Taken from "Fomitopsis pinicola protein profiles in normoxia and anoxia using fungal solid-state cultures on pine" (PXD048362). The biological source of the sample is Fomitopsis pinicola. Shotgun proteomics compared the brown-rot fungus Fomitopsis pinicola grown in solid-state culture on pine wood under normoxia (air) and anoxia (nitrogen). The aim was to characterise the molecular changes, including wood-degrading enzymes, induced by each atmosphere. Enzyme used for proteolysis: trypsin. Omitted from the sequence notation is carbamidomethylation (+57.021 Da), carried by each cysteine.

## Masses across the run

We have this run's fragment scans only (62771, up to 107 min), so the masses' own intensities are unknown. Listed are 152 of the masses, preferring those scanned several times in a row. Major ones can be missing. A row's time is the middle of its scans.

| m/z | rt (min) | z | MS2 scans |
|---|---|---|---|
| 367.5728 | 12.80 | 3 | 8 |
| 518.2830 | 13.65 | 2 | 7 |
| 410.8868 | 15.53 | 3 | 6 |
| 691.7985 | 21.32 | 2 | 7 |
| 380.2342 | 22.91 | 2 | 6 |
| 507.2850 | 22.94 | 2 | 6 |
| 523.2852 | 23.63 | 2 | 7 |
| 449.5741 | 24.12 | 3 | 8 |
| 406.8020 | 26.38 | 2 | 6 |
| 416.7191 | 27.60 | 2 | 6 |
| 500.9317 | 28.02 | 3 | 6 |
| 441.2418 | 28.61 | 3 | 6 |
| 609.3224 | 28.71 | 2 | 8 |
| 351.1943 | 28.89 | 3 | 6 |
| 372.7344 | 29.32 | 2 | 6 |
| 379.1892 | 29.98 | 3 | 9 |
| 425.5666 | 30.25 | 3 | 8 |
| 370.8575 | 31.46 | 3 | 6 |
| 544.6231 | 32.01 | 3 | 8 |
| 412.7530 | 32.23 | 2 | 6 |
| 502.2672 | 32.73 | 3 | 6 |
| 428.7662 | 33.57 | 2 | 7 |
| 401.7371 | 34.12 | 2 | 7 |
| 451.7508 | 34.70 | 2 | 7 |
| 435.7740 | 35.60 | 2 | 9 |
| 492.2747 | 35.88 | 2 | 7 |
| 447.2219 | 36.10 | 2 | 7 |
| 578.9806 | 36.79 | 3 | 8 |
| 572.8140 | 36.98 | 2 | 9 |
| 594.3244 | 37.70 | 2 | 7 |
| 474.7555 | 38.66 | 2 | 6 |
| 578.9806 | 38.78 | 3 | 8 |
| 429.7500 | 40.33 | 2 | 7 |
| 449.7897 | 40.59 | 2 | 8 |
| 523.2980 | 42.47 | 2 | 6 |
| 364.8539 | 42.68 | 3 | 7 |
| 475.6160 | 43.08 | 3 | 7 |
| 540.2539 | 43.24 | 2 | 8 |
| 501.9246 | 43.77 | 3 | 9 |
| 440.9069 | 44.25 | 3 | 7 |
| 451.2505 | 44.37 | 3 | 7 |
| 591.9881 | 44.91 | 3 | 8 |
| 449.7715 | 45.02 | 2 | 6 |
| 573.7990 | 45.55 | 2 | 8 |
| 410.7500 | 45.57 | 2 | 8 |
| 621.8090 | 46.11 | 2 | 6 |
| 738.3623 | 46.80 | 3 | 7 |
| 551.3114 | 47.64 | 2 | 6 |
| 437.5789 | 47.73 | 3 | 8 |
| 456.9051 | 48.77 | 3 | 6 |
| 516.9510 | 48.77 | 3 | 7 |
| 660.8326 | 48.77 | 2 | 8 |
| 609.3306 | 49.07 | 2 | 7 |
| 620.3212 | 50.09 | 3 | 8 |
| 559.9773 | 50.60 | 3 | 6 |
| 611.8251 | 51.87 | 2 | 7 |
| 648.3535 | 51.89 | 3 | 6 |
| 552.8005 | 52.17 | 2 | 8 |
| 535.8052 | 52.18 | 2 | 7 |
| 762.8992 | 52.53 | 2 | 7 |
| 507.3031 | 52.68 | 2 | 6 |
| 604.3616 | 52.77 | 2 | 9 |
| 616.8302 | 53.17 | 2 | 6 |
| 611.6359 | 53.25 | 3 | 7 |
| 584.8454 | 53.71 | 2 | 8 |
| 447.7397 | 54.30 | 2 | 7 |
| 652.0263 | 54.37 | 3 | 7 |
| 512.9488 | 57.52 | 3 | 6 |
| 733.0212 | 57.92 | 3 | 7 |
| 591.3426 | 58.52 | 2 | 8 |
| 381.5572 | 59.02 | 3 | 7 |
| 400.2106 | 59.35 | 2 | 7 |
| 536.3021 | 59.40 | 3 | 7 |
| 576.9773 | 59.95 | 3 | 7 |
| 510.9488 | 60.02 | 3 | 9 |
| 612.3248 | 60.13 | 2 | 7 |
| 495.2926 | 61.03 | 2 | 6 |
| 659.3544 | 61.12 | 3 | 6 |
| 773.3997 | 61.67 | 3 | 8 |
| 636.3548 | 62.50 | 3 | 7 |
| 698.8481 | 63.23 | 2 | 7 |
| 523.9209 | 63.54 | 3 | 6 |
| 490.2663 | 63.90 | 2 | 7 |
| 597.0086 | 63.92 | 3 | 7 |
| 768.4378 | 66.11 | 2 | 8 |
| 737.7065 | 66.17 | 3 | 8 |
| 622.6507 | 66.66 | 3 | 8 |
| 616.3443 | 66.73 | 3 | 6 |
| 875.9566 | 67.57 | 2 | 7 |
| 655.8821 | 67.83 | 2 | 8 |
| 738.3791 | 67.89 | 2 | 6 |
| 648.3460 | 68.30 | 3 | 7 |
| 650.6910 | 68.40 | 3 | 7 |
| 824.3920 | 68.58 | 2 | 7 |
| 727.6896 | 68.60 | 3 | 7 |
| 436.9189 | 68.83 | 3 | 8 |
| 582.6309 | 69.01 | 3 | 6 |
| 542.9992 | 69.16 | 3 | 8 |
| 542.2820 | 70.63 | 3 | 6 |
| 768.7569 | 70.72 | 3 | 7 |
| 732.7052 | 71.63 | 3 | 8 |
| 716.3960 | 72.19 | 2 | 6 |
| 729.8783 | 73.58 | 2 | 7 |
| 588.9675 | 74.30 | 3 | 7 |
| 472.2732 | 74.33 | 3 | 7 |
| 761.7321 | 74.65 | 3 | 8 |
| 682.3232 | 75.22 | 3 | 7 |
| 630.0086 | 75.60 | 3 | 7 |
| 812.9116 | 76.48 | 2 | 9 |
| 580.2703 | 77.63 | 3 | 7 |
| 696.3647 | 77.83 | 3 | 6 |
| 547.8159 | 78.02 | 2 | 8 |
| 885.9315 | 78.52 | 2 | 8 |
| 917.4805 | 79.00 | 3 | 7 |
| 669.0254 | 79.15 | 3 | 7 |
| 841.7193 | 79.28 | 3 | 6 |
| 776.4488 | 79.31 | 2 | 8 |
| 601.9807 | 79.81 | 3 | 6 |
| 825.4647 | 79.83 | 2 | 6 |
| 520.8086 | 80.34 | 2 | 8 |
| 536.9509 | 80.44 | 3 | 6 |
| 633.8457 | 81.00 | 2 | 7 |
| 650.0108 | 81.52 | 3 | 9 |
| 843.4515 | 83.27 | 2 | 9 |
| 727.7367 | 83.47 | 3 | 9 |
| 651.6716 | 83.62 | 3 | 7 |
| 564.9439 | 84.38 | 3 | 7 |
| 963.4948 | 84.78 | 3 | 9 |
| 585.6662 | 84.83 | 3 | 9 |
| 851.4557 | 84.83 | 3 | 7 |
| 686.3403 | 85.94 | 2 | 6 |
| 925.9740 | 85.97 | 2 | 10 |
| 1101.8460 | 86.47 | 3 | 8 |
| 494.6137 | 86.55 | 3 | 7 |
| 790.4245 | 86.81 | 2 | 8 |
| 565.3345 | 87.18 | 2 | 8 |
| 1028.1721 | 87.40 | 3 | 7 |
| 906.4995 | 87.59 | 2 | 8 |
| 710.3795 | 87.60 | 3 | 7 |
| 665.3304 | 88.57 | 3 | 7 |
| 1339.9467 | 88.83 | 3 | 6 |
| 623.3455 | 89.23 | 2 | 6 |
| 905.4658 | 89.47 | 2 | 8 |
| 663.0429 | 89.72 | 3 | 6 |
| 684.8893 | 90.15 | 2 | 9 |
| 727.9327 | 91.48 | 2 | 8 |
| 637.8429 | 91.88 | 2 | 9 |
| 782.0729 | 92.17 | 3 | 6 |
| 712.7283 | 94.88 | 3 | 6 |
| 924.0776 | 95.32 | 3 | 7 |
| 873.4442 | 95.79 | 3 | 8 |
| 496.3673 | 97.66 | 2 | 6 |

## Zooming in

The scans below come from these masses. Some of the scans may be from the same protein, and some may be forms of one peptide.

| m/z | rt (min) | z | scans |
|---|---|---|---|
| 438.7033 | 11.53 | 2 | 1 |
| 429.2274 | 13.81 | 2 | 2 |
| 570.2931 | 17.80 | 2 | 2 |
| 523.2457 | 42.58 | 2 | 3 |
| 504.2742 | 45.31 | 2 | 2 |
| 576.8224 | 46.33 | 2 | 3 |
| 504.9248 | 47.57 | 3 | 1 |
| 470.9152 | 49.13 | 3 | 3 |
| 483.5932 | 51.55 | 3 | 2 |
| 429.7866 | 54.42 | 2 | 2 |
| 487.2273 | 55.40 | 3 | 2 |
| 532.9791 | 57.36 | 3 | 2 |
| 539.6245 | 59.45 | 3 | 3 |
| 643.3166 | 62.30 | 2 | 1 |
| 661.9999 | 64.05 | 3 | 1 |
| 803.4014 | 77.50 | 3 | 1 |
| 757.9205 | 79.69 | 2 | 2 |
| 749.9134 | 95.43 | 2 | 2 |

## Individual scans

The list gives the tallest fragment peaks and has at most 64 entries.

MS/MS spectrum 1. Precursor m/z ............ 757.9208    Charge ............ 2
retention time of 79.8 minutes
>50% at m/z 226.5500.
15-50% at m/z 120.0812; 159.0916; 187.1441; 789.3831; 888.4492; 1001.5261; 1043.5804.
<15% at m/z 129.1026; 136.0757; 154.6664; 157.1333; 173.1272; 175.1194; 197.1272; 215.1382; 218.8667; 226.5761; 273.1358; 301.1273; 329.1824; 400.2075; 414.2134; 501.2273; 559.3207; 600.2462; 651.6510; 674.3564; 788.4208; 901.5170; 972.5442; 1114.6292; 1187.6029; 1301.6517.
Assignment: LTWAAAINSEVLAR - near certain, 99%
Fragment assignments: 159.0916: Imm-W | 175.1194: y1 | 187.1441: a2 | 197.1272: b2-H2O | 215.1382: b2 | 788.4208: y7 | 901.5170: y8 | 972.5442: y9 | 1043.5804: y10 | 1114.6292: y11
Likely also present: TINWLVDDAEIAR/2 at m/z 758.39, with 329.1824: b3 | 559.3207: y5 | 1001.5261: y9 | 1187.6029: y10 | 1301.6517: y11

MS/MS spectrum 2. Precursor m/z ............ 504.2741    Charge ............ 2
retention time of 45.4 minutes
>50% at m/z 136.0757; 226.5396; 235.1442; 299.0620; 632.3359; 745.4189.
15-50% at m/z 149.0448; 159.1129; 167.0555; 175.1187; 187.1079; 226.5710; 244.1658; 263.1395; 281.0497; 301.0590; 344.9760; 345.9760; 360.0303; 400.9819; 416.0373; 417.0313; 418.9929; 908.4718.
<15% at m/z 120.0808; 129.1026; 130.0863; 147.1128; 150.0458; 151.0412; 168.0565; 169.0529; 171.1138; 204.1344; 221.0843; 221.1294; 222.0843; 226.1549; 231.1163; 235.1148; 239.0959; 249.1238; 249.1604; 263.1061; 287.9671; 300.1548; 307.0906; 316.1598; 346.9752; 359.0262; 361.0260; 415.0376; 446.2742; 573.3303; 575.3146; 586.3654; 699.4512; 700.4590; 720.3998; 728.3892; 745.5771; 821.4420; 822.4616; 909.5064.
Assignment: SVTFLTDPK - very likely, 90%
Fragment assignments: 120.0808: Imm-F | 129.1026: y1-H2O | 130.0863: y1-NH3 | 147.1128: y1 | 159.1129: a2 | 187.1079: b2 | 226.1549: y2-H2O | 244.1658: y2 | 573.3303: y5 | 720.3998: y6 | 821.4420: y7
Likely also present: VYLGELSAR/2 at m/z 504.28, with 175.1187: y1 | 263.1395: b2 | 446.2742: y4 | 575.3146: y5 | 632.3359: y6 | 745.4189: y7

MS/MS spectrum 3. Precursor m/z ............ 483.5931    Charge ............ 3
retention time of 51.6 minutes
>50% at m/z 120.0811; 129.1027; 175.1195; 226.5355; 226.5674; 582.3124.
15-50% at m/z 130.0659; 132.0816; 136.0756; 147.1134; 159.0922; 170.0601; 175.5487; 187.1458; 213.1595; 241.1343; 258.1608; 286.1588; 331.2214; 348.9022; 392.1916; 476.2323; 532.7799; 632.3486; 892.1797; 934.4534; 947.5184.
Assignment: WVVIVYENDRR - near certain, 99%
Fragment assignments: 136.0756: Imm-Y | 159.0922: Imm-W | 175.1195: y1 | 258.1608: a2 | 286.1588: b2 | 331.2214: y2 | 476.2323: y7^2 | 532.7799: y8^2 | 582.3124: y9^2

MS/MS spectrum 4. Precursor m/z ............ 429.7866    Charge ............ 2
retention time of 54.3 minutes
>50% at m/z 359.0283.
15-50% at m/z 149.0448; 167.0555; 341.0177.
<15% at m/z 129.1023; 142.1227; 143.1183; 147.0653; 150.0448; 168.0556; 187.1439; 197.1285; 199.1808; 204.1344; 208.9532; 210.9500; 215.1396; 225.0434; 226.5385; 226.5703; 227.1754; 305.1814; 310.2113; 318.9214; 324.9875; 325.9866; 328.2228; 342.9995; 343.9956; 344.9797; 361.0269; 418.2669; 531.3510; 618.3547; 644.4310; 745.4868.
Assignment: ITLLITGK - near certain, 99%
Fragment assignments: 129.1023: y1-H2O | 187.1439: a2 | 197.1285: b2-H2O | 204.1344: y2 | 215.1396: b2 | 305.1814: y3 | 310.2113: b3-H2O | 328.2228: b3 | 418.2669: y4 | 531.3510: y5 | 644.4310: y6 | 745.4868: y7

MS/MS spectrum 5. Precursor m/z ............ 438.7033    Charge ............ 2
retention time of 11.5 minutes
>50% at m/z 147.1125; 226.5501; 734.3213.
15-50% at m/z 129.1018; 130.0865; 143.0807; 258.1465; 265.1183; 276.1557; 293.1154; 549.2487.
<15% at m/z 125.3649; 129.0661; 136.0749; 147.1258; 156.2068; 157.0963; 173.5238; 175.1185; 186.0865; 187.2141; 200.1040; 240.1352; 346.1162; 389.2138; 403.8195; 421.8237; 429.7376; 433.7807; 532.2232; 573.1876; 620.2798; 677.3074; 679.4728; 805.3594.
Assignment: AAGGACNQK - near certain, 99%
Fragment assignments: 129.0661: int. AG | 129.1018: y1-H2O | 130.0865: y1-NH3 | 143.0807: b2 | 147.1125: y1 | 186.0865: int. AGG | 200.1040: b3 | 258.1465: y2-NH3 | 346.1162: int. ACN | 389.2138: y3 | 532.2232: y4-NH3 | 549.2487: y4 | 620.2798: y5 | 677.3074: y6 | 734.3213: y7 | 805.3594: y8

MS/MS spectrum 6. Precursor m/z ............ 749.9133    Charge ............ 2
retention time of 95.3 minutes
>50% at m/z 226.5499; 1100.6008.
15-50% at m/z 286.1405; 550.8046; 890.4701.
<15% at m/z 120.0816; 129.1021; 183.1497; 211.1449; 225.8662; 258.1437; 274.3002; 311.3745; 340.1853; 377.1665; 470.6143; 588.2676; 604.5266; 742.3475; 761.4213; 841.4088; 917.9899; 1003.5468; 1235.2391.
Assignment: GDIIPLELCEVLK - very likely, 90%
Fragment assignments: 129.1021: y1-H2O | 183.1497: int. IP-CO | 211.1449: int. IP | 258.1437: a3 | 286.1405: b3 | 340.1853: int. PLE | 550.8046: y9^2 | 742.3475: int. PLELCE | 761.4213: y6 | 890.4701: y7 | 1003.5468: y8 | 1100.6008: y9

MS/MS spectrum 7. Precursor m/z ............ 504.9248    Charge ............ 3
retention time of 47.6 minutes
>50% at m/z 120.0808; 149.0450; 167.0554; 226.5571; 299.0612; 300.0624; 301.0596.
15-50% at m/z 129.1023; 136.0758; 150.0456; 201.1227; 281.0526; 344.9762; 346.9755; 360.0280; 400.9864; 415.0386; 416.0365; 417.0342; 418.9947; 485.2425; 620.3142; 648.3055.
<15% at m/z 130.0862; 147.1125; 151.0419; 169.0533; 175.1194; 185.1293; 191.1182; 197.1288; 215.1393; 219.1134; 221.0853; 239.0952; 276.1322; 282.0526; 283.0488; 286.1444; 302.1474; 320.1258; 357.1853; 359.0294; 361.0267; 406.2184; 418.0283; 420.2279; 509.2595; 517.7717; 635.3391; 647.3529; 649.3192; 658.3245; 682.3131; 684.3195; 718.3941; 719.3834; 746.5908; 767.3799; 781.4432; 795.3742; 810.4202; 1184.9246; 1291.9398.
Assignment: AREQYFANICLK - very likely, 90%
Fragment assignments: 120.0808: Imm-F | 129.1023: y1-H2O | 130.0862: y1-NH3 | 136.0758: Imm-Y | 147.1125: y1 | 357.1853: b3 | 420.2279: y3 | 485.2425: b4 | 620.3142: a5 | 647.3529: y5 | 648.3055: b5 | 718.3941: y6 | 767.3799: a6 | 795.3742: b6

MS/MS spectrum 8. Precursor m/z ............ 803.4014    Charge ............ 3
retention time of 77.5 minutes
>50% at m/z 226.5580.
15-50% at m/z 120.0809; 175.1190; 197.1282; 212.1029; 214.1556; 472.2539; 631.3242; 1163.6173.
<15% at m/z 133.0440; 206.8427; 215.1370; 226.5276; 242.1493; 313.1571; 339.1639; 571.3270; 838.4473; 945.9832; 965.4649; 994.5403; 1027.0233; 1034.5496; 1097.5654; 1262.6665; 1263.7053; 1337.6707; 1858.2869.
Assignment: QLDPNMTAQFVEFSTKVPAER - very likely, 90%
Fragment assignments: 120.0809: Imm-F | 175.1190: y1 | 214.1556: a2 | 242.1493: b2 | 339.1639: b3-H2O | 472.2539: y4 | 571.3270: y5 | 1034.5496: y9 | 1163.6173: y10 | 1262.6665: y11

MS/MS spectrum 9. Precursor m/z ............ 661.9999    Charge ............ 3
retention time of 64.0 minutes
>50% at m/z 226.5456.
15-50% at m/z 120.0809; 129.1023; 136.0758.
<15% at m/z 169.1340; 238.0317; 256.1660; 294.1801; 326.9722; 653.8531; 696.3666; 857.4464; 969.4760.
Assignment: KQLDPNMTAQFVEFSTK - toss-up, 60%
Fragment assignments: 120.0809: b2-H2O^2 | 129.1023: y1-H2O | 696.3666: b6 | 857.4464: y7

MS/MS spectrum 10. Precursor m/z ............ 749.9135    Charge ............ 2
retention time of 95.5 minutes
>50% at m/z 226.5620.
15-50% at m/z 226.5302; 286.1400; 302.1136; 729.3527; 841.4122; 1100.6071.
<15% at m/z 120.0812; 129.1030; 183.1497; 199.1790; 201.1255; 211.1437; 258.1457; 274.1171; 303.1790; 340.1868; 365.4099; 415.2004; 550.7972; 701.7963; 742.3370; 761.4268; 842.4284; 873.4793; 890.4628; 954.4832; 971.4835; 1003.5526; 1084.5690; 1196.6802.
Same precursor as scan 6 and at about the same time. Shared peaks include scan 6's b3, y6, y7, y8, y9 and y9^2.
Assignment: GDIIPLELCEVLK - very likely, 90%
Fragment assignments: 129.1030: y1-H2O | 258.1457: a3 | 286.1400: b3 | 340.1868: int. PLE | 550.7972: y9^2 | 761.4268: y6 | 890.4628: y7 | 1003.5526: y8 | 1100.6071: y9 | 1196.6802: y10-NH3
Likely also present: DWLIELPVDDQR/2 at m/z 749.88, with 302.1136: b2 | 303.1790: y2 | 415.2004: b3 | 729.3527: y6 | 971.4835: y8 | 1084.5690: y9

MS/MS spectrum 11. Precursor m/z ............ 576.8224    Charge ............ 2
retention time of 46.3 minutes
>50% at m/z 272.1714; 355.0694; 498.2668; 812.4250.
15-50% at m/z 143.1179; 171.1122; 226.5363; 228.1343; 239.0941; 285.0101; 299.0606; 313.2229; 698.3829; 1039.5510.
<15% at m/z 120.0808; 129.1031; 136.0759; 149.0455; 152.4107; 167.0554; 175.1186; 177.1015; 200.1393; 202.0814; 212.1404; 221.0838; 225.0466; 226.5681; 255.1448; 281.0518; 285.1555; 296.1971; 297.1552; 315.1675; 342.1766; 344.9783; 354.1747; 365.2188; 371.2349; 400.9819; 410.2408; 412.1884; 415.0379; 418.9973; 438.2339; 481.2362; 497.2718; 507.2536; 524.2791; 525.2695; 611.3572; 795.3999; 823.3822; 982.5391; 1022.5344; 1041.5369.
Assignment: LGGINSIPEPR - near certain, 99%
Fragment assignments: 143.1179: a2 | 171.1122: b2 | 175.1186: y1 | 200.1393: a3 | 202.0814: int. NS | 228.1343: b3 | 255.1448: y2-NH3 | 272.1714: y2 | 285.1555: int. GIN | 297.1552: int. INS-H2O | 315.1675: int. INS | 342.1766: int. GGIN | 438.2339: b5-NH3 | 481.2362: y4-NH3 | 498.2668: y4 | 524.2791: b6-H2O | 525.2695: b6-NH3 | 698.3829: y6 | 795.3999: y7-NH3 | 812.4250: y7 | 982.5391: y9 | 1022.5344: y10-NH3 | 1039.5510: y10

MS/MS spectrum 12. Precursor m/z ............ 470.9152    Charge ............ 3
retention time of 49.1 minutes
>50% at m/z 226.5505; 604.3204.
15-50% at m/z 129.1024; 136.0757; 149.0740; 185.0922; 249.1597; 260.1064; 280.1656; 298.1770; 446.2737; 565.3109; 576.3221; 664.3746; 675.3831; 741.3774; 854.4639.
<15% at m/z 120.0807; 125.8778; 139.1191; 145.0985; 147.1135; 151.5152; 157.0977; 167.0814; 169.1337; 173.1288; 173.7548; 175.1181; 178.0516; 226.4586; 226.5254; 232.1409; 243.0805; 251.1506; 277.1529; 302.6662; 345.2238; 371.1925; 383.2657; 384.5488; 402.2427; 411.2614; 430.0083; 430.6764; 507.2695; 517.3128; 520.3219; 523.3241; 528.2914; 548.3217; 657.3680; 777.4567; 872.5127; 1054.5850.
Assignment: MQPSLLHPFNAR - near certain, 99%
Fragment assignments: 120.0807: Imm-F | 175.1181: y1 | 243.0805: b2-NH3 | 260.1064: b2 | 280.1656: int. PSL-H2O | 298.1770: int. PSL | 302.6662: y5^2 | 371.1925: y6^2 | 384.5488: y10^3 | 411.2614: int. PSLL | 507.2695: y4 | 548.3217: int. PSLLH | 576.3221: y10^2 | 604.3204: y5 | 741.3774: y6 | 854.4639: y7 | 1054.5850: y9

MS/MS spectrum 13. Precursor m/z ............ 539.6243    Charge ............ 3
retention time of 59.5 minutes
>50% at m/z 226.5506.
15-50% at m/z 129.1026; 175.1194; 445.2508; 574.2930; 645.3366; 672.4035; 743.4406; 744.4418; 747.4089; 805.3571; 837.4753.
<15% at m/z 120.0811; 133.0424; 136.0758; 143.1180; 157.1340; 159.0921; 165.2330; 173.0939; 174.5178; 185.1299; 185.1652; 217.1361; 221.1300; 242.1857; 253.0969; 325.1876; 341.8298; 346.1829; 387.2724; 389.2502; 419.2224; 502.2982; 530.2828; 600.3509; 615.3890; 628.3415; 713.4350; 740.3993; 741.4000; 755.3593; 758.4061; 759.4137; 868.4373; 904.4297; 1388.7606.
Assignment: IKFPNIVCAEVGNR - near certain, 99%
Fragment assignments: 120.0811: Imm-F | 133.0424: Imm-C(cam) | 175.1194: y1 | 242.1857: b2 | 325.1876: int. PNI | 346.1829: y3 | 389.2502: b3 | 445.2508: y4 | 574.2930: y5 | 600.3509: b5 | 645.3366: y6 | 713.4350: b6 | 805.3571: y7 | 904.4297: y8
Likely also present: LATKDAGTIAGLDVLR/3 at m/z 538.65, with 185.1299: b2 | 387.2724: y3 | 502.2982: y4 | 672.4035: y6 | 743.4406: y7 | 758.4061: b8

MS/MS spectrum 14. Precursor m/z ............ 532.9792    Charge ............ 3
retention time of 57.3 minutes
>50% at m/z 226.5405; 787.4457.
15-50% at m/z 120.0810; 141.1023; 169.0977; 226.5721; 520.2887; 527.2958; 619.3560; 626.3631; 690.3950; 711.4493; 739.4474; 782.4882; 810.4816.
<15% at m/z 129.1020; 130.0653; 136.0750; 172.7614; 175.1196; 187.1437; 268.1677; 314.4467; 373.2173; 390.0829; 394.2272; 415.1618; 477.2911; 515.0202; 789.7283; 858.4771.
Assignment: RLQEVIAPAVFTPR - near certain, 99%
Fragment assignments: 120.0810: Imm-F | 141.1023: int. AP-CO | 169.0977: int. AP | 175.1196: y1 | 268.1677: int. PAV | 373.2173: y3 | 394.2272: y7^2 | 520.2887: y4 | 527.2958: b4 | 619.3560: y5 | 626.3631: b5 | 690.3950: y6 | 711.4493: a6 | 739.4474: b6 | 782.4882: a7 | 787.4457: y7 | 810.4816: b7 | 858.4771: y8

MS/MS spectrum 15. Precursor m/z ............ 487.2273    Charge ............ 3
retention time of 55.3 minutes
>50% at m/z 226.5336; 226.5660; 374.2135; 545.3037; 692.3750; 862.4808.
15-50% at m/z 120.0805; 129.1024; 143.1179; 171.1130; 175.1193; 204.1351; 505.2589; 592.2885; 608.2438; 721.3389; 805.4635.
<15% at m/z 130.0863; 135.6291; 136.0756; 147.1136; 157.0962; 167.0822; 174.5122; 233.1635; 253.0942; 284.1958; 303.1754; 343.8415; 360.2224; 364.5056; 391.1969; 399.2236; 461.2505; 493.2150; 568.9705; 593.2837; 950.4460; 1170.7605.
Assignment: EMIHDLESMAQR - near certain, 99%
Fragment assignments: 175.1193: y1 | 303.1754: y2 | 374.2135: y3 | 493.2150: b4-H2O | 505.2589: y4 | 592.2885: y5 | 608.2438: b5-H2O | 721.3389: y6

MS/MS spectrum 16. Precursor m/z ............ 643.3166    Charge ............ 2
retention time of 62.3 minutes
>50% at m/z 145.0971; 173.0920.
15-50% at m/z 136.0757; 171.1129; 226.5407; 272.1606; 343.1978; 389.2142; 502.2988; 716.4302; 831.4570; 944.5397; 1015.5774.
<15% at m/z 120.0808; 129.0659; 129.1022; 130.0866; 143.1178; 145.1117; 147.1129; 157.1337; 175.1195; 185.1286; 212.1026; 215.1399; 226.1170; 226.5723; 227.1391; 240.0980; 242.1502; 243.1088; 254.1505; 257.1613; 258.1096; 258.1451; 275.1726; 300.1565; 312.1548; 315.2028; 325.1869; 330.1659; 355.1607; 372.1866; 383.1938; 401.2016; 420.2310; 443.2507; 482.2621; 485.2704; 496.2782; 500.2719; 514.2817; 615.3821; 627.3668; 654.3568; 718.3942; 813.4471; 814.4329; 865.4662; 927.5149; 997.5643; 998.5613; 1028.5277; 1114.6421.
Relative to scan 7, this peptide measures about 227.13 Da lighter. Recurring here: scan 7's y1, y3 and y6. Moved by the same mass: that scan's b4 to 258.1096 (b2 here).
Assignment: EQYFANICLK - very likely, 90%
Fragment assignments: 120.0808: Imm-F | 129.1022: y1-H2O | 130.0866: y1-NH3 | 136.0757: Imm-Y | 147.1129: y1 | 240.0980: b2-H2O | 258.1096: b2 | 420.2310: y3 | 718.3942: y6 | 865.4662: y7 | 1028.5277: y8

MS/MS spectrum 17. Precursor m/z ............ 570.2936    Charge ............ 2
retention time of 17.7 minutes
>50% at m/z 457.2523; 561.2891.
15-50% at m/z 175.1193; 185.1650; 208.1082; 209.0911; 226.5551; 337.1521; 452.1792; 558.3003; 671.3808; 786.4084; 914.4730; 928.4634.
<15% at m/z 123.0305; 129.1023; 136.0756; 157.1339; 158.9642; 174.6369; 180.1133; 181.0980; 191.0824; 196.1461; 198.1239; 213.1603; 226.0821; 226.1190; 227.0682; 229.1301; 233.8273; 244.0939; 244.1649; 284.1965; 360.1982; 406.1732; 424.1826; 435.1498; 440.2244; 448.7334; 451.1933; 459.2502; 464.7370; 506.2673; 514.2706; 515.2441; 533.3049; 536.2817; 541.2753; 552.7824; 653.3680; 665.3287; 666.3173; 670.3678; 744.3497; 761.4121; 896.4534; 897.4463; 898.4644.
Assignment: QPQDLTPGQR - near certain, 99%
Fragment assignments: 175.1193: y1 | 198.1239: a2 | 208.1082: b2-H2O | 209.0911: b2-NH3 | 226.1190: b2 | 244.0939: int. QD | 337.1521: b3-NH3 | 360.1982: y3 | 440.2244: y4-NH3 | 448.7334: y8-H2O^2 | 451.1933: b4-H2O | 452.1792: b4-NH3 | 457.2523: y4 | 506.2673: y9^2 | 541.2753: y5-NH3 | 558.3003: y5 | 561.2891: parent-H2O^2 | 653.3680: y6-H2O | 665.3287: b6-H2O | 666.3173: b6-NH3 | 671.3808: y6 | 786.4084: y7 | 896.4534: y8-H2O | 897.4463: y8-NH3 | 914.4730: y8
Likely also present: VIALTQHCAK/2 at m/z 570.81, with 213.1603: b2 | 284.1965: b3 | 515.2441: y4 | 744.3497: y6 | 928.4634: y8

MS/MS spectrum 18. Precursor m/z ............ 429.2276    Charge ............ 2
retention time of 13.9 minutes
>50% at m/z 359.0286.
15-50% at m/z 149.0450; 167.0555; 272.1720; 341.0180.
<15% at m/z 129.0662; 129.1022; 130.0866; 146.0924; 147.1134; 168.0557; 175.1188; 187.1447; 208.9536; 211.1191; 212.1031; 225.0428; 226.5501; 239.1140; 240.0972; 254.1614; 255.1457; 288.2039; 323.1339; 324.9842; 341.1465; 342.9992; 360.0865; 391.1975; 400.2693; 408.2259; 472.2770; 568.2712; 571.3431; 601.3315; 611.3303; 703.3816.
Assignment: QQTIDPR - likely, 65%
Fragment assignments: 175.1188: y1 | 239.1140: b2-H2O | 240.0972: b2-NH3 | 254.1614: y2-H2O | 255.1457: y2-NH3 | 272.1720: y2 | 341.1465: b3-NH3 | 568.2712: b5-H2O | 601.3315: y5

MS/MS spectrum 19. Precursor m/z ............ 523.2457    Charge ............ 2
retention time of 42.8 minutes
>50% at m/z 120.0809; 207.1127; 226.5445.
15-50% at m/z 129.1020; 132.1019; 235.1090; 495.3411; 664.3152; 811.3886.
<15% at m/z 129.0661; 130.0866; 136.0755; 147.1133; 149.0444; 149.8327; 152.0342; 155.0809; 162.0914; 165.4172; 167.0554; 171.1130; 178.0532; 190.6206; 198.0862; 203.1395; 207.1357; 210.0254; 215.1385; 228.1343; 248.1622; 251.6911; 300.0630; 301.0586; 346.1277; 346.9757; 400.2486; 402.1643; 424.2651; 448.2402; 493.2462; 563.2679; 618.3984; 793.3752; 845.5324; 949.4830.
Assignment: SFFTDAETK - near certain, 99%
Fragment assignments: 120.0809: Imm-F | 129.1020: y1-H2O | 130.0866: y1-NH3 | 147.1133: y1 | 207.1127: a2 | 235.1090: b2 | 248.1622: y2 | 448.2402: y4 | 563.2679: y5 | 664.3152: y6 | 793.3752: y7-H2O | 811.3886: y7

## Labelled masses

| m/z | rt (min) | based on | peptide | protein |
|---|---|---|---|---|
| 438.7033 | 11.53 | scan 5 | AAGGACNQK | Argonaute-like protein (S8ECS4) |
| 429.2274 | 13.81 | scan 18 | QQTIDPR (uncertain) | Argonaute-like protein (S8ECS4), if the peptide is right |
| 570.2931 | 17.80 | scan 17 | QPQDLTPGQR | Argonaute-like protein (S8ECS4) |
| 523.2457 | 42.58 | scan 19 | SFFTDAETK | Argonaute-like protein (S8ECS4) |
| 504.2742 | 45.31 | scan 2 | SVTFLTDPK | Argonaute-like protein (S8ECS4) |
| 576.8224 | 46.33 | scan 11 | LGGINSIPEPR | Argonaute-like protein (S8ECS4) |
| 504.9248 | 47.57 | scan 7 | AREQYFANICLK | Argonaute-like protein (S8ECS4) |
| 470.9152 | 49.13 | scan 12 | MQPSLLHPFNAR | Argonaute-like protein (S8ECS4) |
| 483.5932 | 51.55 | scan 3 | WVVIVYENDRR | Argonaute-like protein (S8ECS4) |
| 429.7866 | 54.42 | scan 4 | ITLLITGK | Argonaute-like protein (S8ECS4) |
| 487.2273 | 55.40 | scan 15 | EMIHDLESMAQR | Argonaute-like protein (S8ECS4) |
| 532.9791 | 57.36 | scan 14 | RLQEVIAPAVFTPR | Argonaute-like protein (S8ECS4) |
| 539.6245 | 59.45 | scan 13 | IKFPNIVCAEVGNR | Argonaute-like protein (S8ECS4) |
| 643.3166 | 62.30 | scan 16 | EQYFANICLK | Argonaute-like protein (S8ECS4) |
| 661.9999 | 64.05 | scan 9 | KQLDPNMTAQFVEFSTK (uncertain) | Argonaute-like protein (S8ECS4), if the peptide is right |
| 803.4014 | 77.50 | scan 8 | QLDPNMTAQFVEFSTKVPAER | Argonaute-like protein (S8ECS4) |
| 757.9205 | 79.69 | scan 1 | LTWAAAINSEVLAR | Argonaute-like protein (S8ECS4) |
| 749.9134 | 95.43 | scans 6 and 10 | GDIIPLELCEVLK | Argonaute-like protein (S8ECS4) |

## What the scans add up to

- Scans 1, 2, 3, 4, 5, 6, 7, 8, 10, 11, 12, 13, 14, 15, 16, 17 and 19: 16 peptides of Argonaute-like protein (FOMPIDRAFT_1023402, S8ECS4, Fomitopsis schrenkii). These scans cover residues 110-123, 171-184, 209-229, 281-290, 363-389, 396-416, 495-505, 551-559, 605-616, 621-640, 689-700 and 759-766 of its 916 residues. Scans 9 and 18 may belong here too.